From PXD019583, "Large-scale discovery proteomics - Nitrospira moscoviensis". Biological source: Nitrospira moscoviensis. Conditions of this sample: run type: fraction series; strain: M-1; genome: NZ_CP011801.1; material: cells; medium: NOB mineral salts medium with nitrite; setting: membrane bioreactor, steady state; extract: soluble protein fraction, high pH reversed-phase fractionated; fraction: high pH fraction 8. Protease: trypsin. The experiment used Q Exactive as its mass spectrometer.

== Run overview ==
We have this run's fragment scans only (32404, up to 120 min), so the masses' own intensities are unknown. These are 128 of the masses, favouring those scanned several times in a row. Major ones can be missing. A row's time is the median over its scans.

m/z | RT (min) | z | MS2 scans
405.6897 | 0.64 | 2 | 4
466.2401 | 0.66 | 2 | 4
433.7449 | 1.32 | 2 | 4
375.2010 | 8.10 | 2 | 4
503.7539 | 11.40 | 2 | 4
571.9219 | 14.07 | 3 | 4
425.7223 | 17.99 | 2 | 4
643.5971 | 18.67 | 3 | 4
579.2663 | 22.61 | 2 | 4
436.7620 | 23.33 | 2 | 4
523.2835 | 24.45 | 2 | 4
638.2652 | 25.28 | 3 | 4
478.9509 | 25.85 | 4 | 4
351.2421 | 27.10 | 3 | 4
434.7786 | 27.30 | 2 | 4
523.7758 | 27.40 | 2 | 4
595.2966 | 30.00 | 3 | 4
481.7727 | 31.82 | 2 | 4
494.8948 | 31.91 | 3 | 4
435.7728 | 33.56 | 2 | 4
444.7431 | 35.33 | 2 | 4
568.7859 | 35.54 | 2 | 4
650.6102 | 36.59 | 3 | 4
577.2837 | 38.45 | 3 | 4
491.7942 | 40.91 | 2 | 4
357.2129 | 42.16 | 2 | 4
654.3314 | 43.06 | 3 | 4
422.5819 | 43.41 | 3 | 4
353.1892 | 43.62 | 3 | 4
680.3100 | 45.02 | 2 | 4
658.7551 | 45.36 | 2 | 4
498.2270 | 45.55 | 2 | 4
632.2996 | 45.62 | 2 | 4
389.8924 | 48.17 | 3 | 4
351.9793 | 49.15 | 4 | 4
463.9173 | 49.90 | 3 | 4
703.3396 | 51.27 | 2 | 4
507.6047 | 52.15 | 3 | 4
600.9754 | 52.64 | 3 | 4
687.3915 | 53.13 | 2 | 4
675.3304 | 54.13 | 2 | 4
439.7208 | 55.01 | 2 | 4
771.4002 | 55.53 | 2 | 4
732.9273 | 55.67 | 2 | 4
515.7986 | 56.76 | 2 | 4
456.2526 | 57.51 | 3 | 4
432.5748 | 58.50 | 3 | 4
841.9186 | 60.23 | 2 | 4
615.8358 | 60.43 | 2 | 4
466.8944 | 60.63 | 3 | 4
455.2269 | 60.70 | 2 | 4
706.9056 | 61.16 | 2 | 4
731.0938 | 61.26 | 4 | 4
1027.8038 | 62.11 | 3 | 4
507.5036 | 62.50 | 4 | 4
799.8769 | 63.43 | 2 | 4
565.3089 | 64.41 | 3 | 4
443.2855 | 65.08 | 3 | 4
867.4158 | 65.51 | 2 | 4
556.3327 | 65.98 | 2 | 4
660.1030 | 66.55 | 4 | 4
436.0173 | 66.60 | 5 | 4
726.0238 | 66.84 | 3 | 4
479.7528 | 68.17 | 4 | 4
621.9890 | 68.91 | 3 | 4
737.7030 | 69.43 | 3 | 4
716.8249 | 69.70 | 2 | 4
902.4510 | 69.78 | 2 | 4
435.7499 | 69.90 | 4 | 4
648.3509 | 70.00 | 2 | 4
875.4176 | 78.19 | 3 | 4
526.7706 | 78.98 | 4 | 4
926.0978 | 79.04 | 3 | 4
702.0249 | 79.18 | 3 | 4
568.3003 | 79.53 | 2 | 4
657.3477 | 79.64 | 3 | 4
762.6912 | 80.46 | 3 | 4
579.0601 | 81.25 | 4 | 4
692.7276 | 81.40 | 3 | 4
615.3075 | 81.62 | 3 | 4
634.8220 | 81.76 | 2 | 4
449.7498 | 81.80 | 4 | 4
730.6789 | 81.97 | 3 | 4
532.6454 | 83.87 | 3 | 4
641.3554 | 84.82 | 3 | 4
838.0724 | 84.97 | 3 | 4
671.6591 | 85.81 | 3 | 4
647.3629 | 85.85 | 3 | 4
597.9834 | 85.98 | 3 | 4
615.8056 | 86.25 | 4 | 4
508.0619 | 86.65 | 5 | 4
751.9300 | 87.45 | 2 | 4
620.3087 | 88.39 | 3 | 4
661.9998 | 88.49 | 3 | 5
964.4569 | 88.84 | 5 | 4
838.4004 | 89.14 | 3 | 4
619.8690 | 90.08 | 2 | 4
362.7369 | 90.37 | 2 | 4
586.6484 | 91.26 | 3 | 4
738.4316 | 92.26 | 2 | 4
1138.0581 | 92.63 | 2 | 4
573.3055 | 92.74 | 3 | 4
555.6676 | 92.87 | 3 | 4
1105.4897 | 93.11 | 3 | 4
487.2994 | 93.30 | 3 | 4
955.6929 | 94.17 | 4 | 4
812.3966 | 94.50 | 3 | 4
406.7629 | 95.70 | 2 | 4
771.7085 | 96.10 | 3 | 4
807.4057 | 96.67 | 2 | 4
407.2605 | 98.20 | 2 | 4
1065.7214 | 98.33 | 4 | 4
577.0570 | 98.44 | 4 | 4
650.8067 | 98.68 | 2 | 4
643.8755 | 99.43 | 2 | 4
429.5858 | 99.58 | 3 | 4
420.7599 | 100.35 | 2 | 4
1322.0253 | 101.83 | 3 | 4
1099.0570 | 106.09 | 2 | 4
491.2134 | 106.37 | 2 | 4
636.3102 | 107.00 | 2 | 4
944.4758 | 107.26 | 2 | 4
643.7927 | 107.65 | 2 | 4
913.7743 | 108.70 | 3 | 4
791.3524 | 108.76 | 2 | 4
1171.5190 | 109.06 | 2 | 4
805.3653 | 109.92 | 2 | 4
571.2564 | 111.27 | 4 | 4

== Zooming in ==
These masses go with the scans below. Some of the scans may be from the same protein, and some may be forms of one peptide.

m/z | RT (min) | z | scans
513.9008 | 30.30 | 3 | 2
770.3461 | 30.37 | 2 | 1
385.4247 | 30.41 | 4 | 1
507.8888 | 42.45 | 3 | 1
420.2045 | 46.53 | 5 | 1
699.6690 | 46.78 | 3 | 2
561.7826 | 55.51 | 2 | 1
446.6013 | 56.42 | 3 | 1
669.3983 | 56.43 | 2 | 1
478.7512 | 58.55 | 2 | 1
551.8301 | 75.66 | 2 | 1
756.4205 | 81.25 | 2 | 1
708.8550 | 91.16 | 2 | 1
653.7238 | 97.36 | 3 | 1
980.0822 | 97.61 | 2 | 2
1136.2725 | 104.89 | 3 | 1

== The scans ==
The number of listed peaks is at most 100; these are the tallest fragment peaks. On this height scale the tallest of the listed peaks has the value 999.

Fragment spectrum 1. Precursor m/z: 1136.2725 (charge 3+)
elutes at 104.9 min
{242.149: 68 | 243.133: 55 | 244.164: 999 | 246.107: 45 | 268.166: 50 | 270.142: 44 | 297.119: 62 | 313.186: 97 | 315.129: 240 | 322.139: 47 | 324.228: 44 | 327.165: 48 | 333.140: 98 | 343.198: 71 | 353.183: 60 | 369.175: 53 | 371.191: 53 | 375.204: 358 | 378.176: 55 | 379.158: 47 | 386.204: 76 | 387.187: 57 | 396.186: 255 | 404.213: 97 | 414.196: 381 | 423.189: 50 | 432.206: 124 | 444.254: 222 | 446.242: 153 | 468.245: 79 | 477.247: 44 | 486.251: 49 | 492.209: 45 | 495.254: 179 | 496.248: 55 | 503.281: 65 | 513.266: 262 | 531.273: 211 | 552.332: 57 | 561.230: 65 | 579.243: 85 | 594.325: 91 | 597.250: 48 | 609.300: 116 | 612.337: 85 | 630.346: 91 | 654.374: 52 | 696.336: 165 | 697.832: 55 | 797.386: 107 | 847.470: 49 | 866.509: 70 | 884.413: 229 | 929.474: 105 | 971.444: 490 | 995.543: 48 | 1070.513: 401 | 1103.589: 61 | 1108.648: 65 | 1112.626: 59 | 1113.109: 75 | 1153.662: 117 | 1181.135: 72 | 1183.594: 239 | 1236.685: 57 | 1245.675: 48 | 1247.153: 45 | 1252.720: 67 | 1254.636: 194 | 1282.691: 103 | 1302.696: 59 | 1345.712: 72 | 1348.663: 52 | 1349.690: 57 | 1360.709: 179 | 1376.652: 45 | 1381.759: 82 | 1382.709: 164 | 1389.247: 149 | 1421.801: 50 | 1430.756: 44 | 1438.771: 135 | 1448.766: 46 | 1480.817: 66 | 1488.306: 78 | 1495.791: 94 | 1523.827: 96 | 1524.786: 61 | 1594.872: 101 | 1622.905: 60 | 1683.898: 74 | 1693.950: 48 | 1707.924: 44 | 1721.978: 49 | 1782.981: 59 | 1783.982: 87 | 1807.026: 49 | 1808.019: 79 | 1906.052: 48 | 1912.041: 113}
Fragment annotation:
244.164 → y2
971.444 → y9
1070.513 → y10
414.196 → b5-H2O
375.204 → y3
513.266 → b6-H2O
315.129 → b4-H2O
1183.594 → y11
884.413 → y8
531.273 → b6
1254.636 → y12
1360.709 → b14
696.336 → y6
1382.709 → y13
446.242 → y4
1389.247 → y26(2+)
1438.771 → y27(2+)
432.206 → b5
609.300 → y5
1912.041 → b19
797.386 → y7
333.140 → b4
404.213 → a5
313.186 → internal-LQA
1495.791 → y14
630.346 → b7
1783.982 → b18 M+1
612.337 → b7-H2O
1488.306 → y28(2+)
1683.898 → b17
1181.135 → y22(2+)
1345.712 → y25(2+)
343.198 → internal-GSVV
242.149 → internal-LQ
503.281 → a6
1103.589 → b22-H2O(2+)
353.183 → internal-ELQ-H2O
1112.626 → b22(2+)
1782.981 → b18
1236.685 → y23-H2O(2+)
387.187 → internal-SLEG
243.133 → internal-LE
371.191 → internal-ELQ
423.189 → internal-TSYA
1245.675 → y23(2+)
322.139 → internal-SYA
246.107 → b3
324.228 → internal-PIL
Putative peptide: STGSVVVSSLEGTRPILVELQALVSSTSYAMPK (0.99)
Source protein: DNA repair protein RadA (radA, A0A0K2GBC9)

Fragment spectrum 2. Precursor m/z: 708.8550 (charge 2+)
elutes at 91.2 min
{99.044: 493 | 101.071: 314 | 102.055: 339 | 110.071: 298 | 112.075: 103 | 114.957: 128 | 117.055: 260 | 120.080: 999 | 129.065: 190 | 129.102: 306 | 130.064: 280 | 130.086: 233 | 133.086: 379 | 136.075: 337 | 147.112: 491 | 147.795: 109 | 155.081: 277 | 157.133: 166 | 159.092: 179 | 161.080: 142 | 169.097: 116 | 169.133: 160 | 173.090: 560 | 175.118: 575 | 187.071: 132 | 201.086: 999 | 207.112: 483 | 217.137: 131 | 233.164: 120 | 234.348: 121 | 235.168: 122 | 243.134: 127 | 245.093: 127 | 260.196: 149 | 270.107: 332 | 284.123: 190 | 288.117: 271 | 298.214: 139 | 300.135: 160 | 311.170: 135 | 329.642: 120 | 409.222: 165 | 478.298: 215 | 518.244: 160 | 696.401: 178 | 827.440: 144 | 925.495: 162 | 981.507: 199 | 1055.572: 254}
Fragment annotation: none made
Putative peptide: no peptide assigned

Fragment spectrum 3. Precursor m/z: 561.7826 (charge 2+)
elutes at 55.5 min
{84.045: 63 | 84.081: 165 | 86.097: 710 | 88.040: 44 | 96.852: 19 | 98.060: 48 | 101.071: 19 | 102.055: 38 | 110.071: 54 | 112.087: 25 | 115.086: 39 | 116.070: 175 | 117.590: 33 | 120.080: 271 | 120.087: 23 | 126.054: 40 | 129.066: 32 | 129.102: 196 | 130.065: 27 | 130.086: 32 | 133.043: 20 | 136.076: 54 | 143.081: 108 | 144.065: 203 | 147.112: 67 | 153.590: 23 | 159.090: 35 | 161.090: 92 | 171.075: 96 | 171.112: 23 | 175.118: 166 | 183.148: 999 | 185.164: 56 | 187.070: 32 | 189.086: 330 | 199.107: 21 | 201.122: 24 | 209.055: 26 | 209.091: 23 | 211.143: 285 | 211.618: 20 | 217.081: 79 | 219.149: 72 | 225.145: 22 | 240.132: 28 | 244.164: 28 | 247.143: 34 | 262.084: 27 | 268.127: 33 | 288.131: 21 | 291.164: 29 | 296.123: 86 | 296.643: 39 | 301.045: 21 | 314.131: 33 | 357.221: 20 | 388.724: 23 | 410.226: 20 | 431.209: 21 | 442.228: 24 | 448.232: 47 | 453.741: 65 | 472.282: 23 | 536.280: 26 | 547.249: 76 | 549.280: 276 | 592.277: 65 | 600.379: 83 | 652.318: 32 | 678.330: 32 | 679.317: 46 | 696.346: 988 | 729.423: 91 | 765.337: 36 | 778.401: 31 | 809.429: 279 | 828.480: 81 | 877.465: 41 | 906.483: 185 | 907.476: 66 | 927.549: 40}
Fragment annotation:
183.148 → internal-PI-CO
696.346 → y5
86.097 → imm(L/I)
189.086 → a2
211.143 → internal-PI
809.429 → y6
549.280 → y4
120.080 → imm(F)
906.483 → y7
175.118 → y1
296.123 → b3-H2O
217.081 → b2
453.741 → y7(2+)
448.232 → y3
679.317 → y5-NH3
88.040 → a1
314.131 → b3
678.330 → y5-H2O
262.084 → internal-TC[Carbamidomethyl]
112.087 → imm(R-NH3)
171.112 → internal-TP-CO
199.107 → internal-TP
431.209 → y3-NH3
133.043 → imm(C(cam))
Putative peptide: DTPIFTC[Carbamidomethyl]IR (0.99)
Source protein: Chlorite dismutase (cld2, A0A0K2GDB5)

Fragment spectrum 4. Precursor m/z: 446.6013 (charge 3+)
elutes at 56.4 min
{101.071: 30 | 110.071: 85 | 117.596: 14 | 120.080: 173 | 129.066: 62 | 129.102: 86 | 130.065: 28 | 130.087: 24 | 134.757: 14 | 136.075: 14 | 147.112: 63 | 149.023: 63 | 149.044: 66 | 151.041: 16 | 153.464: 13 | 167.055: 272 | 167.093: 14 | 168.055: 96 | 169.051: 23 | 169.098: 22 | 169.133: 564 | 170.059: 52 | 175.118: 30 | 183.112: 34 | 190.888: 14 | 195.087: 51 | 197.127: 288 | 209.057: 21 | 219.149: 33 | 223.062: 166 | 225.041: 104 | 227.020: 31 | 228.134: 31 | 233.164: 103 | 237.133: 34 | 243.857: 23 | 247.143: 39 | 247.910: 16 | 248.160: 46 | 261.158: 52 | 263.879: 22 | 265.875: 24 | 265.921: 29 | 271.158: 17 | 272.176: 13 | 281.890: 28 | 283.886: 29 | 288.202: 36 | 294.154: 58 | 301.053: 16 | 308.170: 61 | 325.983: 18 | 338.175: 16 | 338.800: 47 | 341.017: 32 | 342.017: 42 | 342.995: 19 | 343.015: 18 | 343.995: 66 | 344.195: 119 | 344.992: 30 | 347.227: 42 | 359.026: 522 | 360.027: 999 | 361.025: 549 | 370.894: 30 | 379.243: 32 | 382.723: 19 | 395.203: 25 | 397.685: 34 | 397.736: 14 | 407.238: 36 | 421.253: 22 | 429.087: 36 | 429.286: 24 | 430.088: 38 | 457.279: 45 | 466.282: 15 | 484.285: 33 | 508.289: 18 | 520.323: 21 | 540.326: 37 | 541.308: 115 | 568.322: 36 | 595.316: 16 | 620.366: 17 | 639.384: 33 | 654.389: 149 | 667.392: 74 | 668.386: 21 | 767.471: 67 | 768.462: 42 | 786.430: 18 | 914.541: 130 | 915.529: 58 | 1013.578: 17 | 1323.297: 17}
Fragment annotation:
120.080 → imm(F)
654.389 → y6
914.541 → y8
541.308 → y5
129.102 → y1-H2O
110.071 → imm(H)
767.471 → y7
147.112 → y1
129.066 → b2
248.160 → y2
347.227 → y3
484.285 → y4
228.134 → b3
101.071 → a2
370.894 → y10(3+)
130.087 → y1-NH3
271.158 → y5(2+)
466.282 → y4-H2O
Putative peptide: AGVPVFIIGHVTK (0.99)
Source protein: DNA repair protein RadA (radA, A0A0K2GBC9)

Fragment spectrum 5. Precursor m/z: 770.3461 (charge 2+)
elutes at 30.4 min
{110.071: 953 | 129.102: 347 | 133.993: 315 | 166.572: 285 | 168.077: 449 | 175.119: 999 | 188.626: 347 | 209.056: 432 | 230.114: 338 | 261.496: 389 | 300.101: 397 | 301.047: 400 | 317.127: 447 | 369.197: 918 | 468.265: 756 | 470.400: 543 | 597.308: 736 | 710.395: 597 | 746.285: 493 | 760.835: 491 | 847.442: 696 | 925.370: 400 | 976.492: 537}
Fragment annotation:
175.119 → y1
110.071 → imm(H)
369.197 → y3
468.265 → y4
597.308 → y5
847.442 → y7
710.395 → y6
976.492 → y8
760.835 → precursor-H2O(2+)
168.077 → b2-H2O
317.127 → b3
300.101 → b3-NH3
Putative peptide: QGMMDEHIEVGHR isolated at M+1 (0.99)
Source protein: Chlorite dismutase (cld2, A0A0K2GDB5)

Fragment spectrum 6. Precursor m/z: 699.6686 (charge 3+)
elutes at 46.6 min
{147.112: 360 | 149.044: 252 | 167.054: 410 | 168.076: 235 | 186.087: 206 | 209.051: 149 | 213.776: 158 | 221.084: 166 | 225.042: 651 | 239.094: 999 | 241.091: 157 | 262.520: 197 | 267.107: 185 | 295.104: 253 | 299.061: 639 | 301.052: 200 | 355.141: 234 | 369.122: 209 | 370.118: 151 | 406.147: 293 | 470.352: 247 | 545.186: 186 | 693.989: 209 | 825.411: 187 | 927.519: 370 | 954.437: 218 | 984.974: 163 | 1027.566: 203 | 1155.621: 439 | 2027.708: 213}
Fragment annotation:
1155.621 → y10
927.519 → y8
147.112 → y1
406.147 → b7-H2O(2+)
168.076 → b2-H2O
693.989 → precursor-NH3(3+)
186.087 → b2
825.411 → y14(2+)
545.186 → b5-H2O
984.974 → y17(2+)
Putative peptide: QGMMDEHIEVGHRFPSVK (0.90)
Source protein: Chlorite dismutase (cld2, A0A0K2GDB5)

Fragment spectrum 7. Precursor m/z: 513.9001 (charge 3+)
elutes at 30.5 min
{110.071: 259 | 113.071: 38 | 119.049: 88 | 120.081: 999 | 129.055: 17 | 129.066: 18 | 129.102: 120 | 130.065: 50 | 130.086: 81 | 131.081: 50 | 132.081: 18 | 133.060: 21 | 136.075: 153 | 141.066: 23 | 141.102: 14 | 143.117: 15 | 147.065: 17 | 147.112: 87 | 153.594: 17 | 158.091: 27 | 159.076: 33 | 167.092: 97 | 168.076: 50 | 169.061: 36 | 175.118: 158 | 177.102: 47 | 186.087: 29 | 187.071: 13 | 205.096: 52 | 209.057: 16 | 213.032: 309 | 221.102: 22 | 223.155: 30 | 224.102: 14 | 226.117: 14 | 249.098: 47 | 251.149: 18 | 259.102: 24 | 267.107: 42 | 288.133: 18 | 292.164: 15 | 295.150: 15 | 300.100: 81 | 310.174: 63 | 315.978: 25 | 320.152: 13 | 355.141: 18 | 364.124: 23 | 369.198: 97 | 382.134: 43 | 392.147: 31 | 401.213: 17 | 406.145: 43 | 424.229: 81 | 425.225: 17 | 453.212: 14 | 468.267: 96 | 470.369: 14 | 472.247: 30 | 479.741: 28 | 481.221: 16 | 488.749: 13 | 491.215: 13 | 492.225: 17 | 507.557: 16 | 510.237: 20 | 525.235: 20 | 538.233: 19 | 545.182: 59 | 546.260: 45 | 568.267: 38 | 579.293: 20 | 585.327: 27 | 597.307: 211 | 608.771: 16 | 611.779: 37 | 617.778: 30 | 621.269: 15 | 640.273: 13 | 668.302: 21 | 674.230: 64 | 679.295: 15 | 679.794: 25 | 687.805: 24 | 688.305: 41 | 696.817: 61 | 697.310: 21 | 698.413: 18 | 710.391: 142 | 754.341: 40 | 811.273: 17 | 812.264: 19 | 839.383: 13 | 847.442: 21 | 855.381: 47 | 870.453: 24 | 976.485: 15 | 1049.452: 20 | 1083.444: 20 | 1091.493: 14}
Fragment annotation:
110.071 → imm(H)
597.307 → y5
175.118 → y1
710.391 → y6
369.198 → y3
468.267 → y4
300.100 → b3-NH3
424.229 → y7(2+)
674.230 → b6-H2O
696.817 → y12-H2O(2+)
545.182 → b5-H2O
168.076 → b2-H2O
546.260 → y9(2+)
382.134 → internal-DEH
406.145 → b7-H2O(2+)
611.779 → y10(2+)
169.061 → b2-NH3
186.087 → b2
479.741 → y8-H2O(2+)
158.091 → a2
364.124 → internal-DEH-H2O
668.302 → y11-H2O(2+)
847.442 → y7
697.310 → y12-NH3(2+)
579.293 → y5-H2O
812.264 → b7-NH3
811.273 → b7-H2O
507.557 → precursor-H2O(3+)
295.150 → y2-NH3
976.485 → y8
488.749 → y8(2+)
Putative peptide: QGMMDEHIEVGHR isolated at M+1 (0.99)
Source protein: Chlorite dismutase (cld2, A0A0K2GDB5)

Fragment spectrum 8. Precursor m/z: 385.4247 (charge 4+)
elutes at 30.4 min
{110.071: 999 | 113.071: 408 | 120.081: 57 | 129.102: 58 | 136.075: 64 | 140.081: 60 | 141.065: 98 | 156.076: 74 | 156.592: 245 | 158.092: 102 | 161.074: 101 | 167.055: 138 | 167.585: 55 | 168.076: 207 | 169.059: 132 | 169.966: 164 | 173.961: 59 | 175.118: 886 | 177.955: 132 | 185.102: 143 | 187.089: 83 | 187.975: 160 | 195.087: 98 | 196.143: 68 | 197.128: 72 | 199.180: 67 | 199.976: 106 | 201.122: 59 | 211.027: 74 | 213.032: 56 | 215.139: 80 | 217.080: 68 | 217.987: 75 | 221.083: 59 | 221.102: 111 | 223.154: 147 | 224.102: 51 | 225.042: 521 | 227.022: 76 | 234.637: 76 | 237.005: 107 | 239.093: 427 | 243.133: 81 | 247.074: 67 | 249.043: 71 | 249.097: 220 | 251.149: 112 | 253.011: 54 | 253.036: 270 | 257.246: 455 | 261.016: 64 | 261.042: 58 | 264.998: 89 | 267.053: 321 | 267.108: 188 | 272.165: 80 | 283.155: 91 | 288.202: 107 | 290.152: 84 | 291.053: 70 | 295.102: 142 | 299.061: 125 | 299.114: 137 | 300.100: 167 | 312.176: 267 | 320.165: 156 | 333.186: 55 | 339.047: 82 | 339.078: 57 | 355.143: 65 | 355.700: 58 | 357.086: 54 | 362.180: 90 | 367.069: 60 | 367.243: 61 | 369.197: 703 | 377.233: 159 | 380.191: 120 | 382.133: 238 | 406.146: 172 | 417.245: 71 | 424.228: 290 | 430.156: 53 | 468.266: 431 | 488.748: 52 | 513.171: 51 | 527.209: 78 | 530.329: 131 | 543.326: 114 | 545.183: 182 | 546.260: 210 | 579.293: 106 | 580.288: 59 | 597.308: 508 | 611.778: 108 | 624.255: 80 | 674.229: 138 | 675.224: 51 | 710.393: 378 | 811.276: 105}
Compared with scan 6, the neutral mass is about 558.31 Da lighter. Moved by the same mass, divided by the ion's charge: that scan's y8 to 369.197 (y3 here), y10 to 597.308 (y5 here), y14(2+) to 546.260 (y9(2+) here).
Fragment annotation:
110.071 → imm(H)
175.118 → y1
369.197 → y3
597.308 → y5
468.266 → y4
710.393 → y6
424.228 → y7(2+)
312.176 → y2
156.592 → y2(2+)
382.133 → internal-DEH
249.097 → internal-EH-H2O
546.260 → y9(2+)
168.076 → b2-H2O
267.108 → internal-EH
545.183 → b5-H2O
406.146 → b7-H2O(2+)
300.100 → b3-NH3
223.154 → internal-HI-CO
185.102 → y3(2+)
674.229 → b6-H2O
299.114 → b3-H2O
169.059 → b2-NH3
380.191 → internal-EHI
251.149 → internal-HI
611.778 → y10(2+)
579.293 → y5-H2O
811.276 → b7-H2O
158.092 → a2
195.087 → internal-GH
283.155 → y7(3+)
362.180 → internal-EHI-H2O
290.152 → y5-H2O(2+)
243.133 → internal-IE
215.139 → internal-IE-CO
527.209 → b9-H2O(2+)
234.637 → y4(2+)
247.074 → internal-MD
355.700 → y6(2+)
430.156 → b4-H2O
488.748 → y8(2+)
513.171 → internal-MDEH
Putative peptide: QGMMDEHIEVGHR (0.99)
Source protein: Chlorite dismutase (cld2, A0A0K2GDB5)

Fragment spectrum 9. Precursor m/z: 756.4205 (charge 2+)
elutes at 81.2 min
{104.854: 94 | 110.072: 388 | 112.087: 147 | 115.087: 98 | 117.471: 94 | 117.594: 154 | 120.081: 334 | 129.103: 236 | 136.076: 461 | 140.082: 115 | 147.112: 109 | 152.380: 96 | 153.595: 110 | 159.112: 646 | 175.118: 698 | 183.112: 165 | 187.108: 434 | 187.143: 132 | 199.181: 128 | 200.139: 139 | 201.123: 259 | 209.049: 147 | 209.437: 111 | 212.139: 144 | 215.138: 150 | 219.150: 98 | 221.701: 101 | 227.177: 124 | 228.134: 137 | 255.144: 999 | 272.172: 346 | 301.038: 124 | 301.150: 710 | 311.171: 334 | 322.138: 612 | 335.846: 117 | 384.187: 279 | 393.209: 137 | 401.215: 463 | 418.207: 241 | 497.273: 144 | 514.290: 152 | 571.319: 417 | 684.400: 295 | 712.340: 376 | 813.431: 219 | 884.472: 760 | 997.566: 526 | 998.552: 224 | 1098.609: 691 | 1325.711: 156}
Fragment annotation:
884.472 → y8
301.150 → b3
175.118 → y1
1098.609 → y10
159.112 → a2
997.566 → y9
401.215 → y3
187.108 → b2
571.319 → y5
684.400 → y6
384.187 → y3-NH3
998.552 → b10
813.431 → y7
514.290 → y4
215.138 → internal-LT
112.087 → imm(R-NH3)
497.273 → b5-H2O
200.139 → internal-NL-CO
228.134 → internal-NL
187.143 → internal-LT-CO
Putative peptide: SVNLTLAELGLPER (0.99)
Source protein: phosphoglycolate phosphatase (NITMOv2_4604, A0A0K2GJ61)

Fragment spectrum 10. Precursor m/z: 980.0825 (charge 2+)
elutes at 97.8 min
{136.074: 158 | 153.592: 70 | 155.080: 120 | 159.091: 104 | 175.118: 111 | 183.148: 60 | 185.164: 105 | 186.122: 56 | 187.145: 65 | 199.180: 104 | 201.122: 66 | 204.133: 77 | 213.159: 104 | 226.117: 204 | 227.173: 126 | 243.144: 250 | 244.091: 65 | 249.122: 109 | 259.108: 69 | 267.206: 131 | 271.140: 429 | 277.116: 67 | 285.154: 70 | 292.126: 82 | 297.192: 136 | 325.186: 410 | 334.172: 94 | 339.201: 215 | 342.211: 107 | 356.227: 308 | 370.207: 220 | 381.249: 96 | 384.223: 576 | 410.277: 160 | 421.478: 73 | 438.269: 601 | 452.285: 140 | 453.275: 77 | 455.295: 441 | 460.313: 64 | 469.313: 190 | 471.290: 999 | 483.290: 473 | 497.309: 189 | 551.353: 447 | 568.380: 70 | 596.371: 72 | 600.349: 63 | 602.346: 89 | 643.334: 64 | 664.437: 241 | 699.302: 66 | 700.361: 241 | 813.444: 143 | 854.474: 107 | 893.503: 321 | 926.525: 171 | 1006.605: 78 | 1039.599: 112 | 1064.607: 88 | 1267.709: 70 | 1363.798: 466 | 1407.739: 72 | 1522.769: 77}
Fragment annotation:
471.290 → y5
438.269 → internal-PGAVI
384.223 → b5
483.290 → b6
1363.798 → y15
551.353 → internal-PGAVIL
455.295 → a6
271.140 → internal-GGGV
325.186 → internal-PGAV
356.227 → y4-H2O
700.361 → y8
339.201 → internal-IPGA
226.117 → internal-PGA
926.525 → y10
813.444 → y9
1039.599 → y11
185.164 → a2
213.159 → b2
204.133 → y2
596.371 → b7
568.380 → a7
285.154 → internal-LGGG
643.334 → y7
186.122 → y2-H2O
Putative peptide: VLGGGVIPGAVILIGGDPGIGK (0.99)
Source protein: DNA repair protein RadA (radA, A0A0K2GBC9)

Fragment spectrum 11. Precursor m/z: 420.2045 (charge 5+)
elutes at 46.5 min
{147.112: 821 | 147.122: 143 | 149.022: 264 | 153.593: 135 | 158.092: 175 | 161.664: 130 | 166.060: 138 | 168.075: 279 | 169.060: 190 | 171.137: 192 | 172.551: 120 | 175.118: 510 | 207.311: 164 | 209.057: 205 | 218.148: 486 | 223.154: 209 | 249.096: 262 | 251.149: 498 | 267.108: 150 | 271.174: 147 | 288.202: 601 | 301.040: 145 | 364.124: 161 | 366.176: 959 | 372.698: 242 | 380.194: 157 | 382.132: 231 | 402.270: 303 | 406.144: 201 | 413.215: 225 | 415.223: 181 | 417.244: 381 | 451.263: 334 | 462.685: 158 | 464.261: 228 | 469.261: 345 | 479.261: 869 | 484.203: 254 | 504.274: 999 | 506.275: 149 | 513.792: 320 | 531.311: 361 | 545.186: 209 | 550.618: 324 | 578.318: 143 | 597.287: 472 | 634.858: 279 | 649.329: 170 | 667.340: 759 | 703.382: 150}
Against scan 8, the neutral mass is about 558.32 Da heavier. Shifted by that mass, divided by the ion's charge: scan 8's y3(2+) to 464.261 (y8(2+) here), y4(2+) to 513.792 (y9(2+) here), y6(2+) to 634.858 (y11(2+) here), y7(2+) to 703.382 (y12(2+) here), y7(3+) to 469.261 (y12(3+) here).
Fragment annotation:
147.112 → y1
469.261 → y12(3+)
550.618 → y14(3+)
513.792 → y9(2+)
168.075 → b2-H2O
634.858 → y11(2+)
382.132 → internal-DEH
464.261 → y8(2+)
545.186 → b5-H2O
406.144 → b7-H2O(2+)
169.060 → b2-NH3
158.092 → a2
364.124 → internal-DEH-H2O
462.685 → b8-H2O(2+)
380.194 → internal-EHI
703.382 → y12(2+)
578.318 → y10(2+)
Putative peptide: QGMMDEHIEVGHRFPSVK (0.90)
Source protein: Chlorite dismutase (cld2, A0A0K2GDB5)
Likely interfering peptide: LHDIIYSELR (3+), giving y1 175.118, b2 251.149, y2 288.202, b3 366.176, y3 417.244, b4 479.261, y4 504.274, y5 667.340

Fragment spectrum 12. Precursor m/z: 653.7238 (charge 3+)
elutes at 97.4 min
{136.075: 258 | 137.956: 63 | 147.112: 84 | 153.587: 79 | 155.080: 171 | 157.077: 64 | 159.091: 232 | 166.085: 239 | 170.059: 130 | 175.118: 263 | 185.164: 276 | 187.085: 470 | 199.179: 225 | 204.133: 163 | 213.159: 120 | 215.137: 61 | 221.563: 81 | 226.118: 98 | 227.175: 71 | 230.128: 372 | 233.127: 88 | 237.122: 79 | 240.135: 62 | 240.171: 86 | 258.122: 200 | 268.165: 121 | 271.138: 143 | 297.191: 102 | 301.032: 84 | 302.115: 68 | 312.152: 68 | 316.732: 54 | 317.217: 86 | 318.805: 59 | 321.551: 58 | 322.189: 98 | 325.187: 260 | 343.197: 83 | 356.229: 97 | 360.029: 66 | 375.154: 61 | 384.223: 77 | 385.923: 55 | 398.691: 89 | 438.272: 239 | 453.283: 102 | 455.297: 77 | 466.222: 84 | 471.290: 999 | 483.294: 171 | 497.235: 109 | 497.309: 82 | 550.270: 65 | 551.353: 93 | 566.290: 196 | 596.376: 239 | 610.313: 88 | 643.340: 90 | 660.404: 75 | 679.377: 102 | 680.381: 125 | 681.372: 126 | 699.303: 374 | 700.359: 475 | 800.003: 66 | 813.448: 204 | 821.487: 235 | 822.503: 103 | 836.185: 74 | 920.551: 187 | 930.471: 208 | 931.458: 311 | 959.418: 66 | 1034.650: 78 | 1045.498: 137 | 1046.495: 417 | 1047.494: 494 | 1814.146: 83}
Same neutral mass as scan 10, in a different charge state and at about the same time. Shared peaks include that scan's b5, b6, b7, y2, y5, y7, y8 and y9.
Fragment annotation:
471.290 → y5
700.359 → y8
185.164 → a2
325.187 → internal-PGAV
438.272 → internal-PGAVI
596.376 → b7
821.487 → b10
813.448 → y9
920.551 → b11
483.294 → b6
204.133 → y2
271.138 → internal-GGGV
268.165 → internal-IPG
213.159 → b2
226.118 → internal-PGA
356.229 → y4-H2O
551.353 → internal-PGAVIL
643.340 → y7
317.217 → y3
147.112 → y1
384.223 → b5
455.297 → a6
Putative peptide: VLGGGVIPGAVILIGGDPGIGK (0.99)
Source protein: DNA repair protein RadA (radA, A0A0K2GBC9)

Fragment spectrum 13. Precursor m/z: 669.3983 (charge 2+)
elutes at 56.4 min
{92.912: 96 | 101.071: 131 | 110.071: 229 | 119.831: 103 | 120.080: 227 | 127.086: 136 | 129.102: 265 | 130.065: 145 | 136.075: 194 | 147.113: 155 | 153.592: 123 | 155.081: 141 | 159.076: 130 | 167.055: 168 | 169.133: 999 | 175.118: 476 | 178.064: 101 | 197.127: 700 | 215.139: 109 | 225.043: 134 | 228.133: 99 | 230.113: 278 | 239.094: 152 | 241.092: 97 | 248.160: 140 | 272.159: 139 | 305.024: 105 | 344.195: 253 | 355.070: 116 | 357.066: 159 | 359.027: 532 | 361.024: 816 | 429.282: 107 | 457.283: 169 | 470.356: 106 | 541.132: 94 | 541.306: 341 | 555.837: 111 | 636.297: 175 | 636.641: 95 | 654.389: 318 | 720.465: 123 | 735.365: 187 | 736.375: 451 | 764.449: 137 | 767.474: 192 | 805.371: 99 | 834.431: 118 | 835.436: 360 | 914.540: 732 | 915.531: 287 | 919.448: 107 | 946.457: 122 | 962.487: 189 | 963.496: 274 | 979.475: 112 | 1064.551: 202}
The same neutral mass as scan 4, at another charge and at about the same time. The peaks in common include scan 4's b3, y1, y2, y5, y6, y7 and y8.
Fragment annotation:
914.540 → y8
541.306 → y5
654.389 → y6
129.102 → y1-H2O
344.195 → internal-PVF
110.071 → imm(H)
120.080 → imm(F)
767.474 → y7
147.113 → y1
248.160 → y2
101.071 → a2
555.837 → y10(2+)
228.133 → b3
Putative peptide: AGVPVFIIGHVTK (0.99)
Source protein: DNA repair protein RadA (radA, A0A0K2GBC9)

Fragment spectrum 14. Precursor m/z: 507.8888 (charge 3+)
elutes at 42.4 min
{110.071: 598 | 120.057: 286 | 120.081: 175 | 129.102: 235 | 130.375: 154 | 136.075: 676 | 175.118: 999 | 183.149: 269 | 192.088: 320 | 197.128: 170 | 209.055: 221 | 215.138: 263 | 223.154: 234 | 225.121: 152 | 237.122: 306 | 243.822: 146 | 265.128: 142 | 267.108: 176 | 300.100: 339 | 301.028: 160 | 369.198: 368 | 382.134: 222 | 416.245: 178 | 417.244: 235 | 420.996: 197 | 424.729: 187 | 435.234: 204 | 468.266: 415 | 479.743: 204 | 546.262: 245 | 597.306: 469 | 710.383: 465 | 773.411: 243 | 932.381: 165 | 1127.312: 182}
Against scan 8, the neutral mass is about 17.03 Da lighter. The peaks in common include that scan's y1, y3, y4, y5 and y9(2+).
Fragment annotation:
175.118 → y1
110.071 → imm(H)
597.306 → y5
468.266 → y4
369.198 → y3
300.100 → b3
546.262 → y9(2+)
382.134 → internal-DEH
479.743 → y8-H2O(2+)
267.108 → internal-EH
Putative peptide: [Gln->pyro-Glu]-QGMMDEHIEVGHR (0.99)
Source protein: Chlorite dismutase (cld2, A0A0K2GDB5)

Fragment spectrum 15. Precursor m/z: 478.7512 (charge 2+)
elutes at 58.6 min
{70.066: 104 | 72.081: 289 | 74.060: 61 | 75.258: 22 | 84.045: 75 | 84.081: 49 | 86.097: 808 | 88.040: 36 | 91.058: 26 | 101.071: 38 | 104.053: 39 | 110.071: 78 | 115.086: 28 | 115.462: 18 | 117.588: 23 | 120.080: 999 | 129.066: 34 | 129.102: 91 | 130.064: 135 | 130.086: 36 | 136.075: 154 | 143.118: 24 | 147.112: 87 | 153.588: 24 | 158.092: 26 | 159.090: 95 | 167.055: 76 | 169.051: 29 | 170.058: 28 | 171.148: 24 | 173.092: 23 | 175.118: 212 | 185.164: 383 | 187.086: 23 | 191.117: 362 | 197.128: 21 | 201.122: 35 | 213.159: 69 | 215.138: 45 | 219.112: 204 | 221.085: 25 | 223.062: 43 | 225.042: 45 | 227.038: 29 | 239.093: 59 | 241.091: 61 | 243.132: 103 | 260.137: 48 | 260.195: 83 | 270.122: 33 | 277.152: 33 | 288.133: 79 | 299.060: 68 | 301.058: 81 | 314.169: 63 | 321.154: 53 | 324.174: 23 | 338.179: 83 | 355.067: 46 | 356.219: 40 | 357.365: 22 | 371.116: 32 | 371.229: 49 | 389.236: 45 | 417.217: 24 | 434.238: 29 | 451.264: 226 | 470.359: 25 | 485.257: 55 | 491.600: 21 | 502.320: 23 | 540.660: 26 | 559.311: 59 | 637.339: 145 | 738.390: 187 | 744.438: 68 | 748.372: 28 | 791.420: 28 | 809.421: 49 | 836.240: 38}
Fragment annotation:
120.080 → imm(F)
86.097 → imm(L/I)
191.117 → a2
451.264 → y3
175.118 → y1
219.112 → b2
738.390 → y5
136.075 → imm(Y)
637.339 → y4
159.090 → imm(W)
338.179 → y2
288.133 → internal-TW
74.060 → imm(T)
321.154 → y2-NH3
809.421 → y6
260.137 → internal-TW-CO
277.152 → internal-LY
270.122 → internal-TW-H2O
434.238 → y3-NH3
791.420 → y6-H2O
158.092 → y1-NH3
173.092 → internal-AT
Putative peptide: FATWLYR (0.99)
Source protein: RNA polymerase sigma factor (rpoE, A0A0K2GA48)

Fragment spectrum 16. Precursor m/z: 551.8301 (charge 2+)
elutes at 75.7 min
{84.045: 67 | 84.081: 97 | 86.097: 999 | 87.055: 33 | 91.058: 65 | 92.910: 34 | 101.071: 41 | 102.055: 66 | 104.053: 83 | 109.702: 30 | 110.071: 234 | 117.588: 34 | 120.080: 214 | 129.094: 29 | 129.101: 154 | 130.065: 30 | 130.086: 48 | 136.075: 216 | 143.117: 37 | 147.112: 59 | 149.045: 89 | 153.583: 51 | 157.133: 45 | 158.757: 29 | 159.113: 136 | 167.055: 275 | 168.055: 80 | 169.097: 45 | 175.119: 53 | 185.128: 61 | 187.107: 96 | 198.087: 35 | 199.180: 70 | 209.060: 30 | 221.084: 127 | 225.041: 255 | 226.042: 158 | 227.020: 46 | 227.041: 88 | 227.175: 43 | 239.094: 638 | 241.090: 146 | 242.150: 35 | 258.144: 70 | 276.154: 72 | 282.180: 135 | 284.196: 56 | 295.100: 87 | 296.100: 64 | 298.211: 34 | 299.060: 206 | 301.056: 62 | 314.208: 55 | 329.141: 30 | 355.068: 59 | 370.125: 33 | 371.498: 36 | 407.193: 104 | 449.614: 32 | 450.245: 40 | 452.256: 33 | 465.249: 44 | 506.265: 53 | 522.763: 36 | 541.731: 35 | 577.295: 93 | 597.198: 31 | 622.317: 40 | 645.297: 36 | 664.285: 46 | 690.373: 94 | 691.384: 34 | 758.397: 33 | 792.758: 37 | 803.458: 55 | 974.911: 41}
Fragment annotation:
86.097 → imm(L/I)
129.101 → y1-H2O
159.113 → a2
282.180 → b3-H2O
407.193 → y3
84.081 → imm(K-NH3)
187.107 → b2
690.373 → y6
577.295 → y5
104.053 → imm(M)
276.154 → y2
258.144 → y2-H2O
84.045 → imm(E-H2O)
102.055 → imm(E)
147.112 → y1
284.196 → internal-LAV
314.208 → internal-SLL
803.458 → y7
506.265 → y4
130.086 → y1-NH3
169.097 → b2-H2O
298.211 → internal-LLA
Putative peptide: VSLLLAVMEK (0.99)
Source protein: DNA repair protein RadA (radA, A0A0K2GBC9)

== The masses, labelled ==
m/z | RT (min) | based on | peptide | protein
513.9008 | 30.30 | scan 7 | QGMMDEHIEVGHR isolated at M+1 | cld2
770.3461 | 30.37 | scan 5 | QGMMDEHIEVGHR isolated at M+1 | cld2
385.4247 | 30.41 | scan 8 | QGMMDEHIEVGHR | cld2
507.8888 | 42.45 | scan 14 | [Gln->pyro-Glu]-QGMMDEHIEVGHR | cld2
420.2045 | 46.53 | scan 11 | QGMMDEHIEVGHRFPSVK | cld2
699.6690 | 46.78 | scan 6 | QGMMDEHIEVGHRFPSVK | cld2
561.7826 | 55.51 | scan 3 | DTPIFTC[Carbamidomethyl]IR | cld2
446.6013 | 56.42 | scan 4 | AGVPVFIIGHVTK | radA
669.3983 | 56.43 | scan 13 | AGVPVFIIGHVTK | radA
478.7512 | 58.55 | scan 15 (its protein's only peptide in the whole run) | FATWLYR | rpoE (rests on one peptide)
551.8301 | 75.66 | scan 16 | VSLLLAVMEK | radA
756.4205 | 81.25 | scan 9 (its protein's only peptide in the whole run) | SVNLTLAELGLPER | phosphoglycolate phosphatase (A0A0K2GJ61) (rests on one peptide)
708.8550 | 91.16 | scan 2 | unknown | -
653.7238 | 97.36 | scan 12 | VLGGGVIPGAVILIGGDPGIGK | radA
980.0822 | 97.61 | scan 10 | VLGGGVIPGAVILIGGDPGIGK | radA
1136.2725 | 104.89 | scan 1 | STGSVVVSSLEGTRPILVELQALVSSTSYAMPK | radA

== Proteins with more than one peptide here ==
- Scans 1, 4, 10, 12, 13 and 16: 4 peptides of DNA repair protein RadA (radA, A0A0K2GBC9). These scans cover residues 79-100, 204-216, 288-320 and 331-340 of its 453 residues.
- Scans 3, 5, 6, 7, 8, 11 and 14: 3 peptides of Chlorite dismutase (cld2, A0A0K2GDB5). These scans cover residues 158-175 and 220-228 of its 240 residues.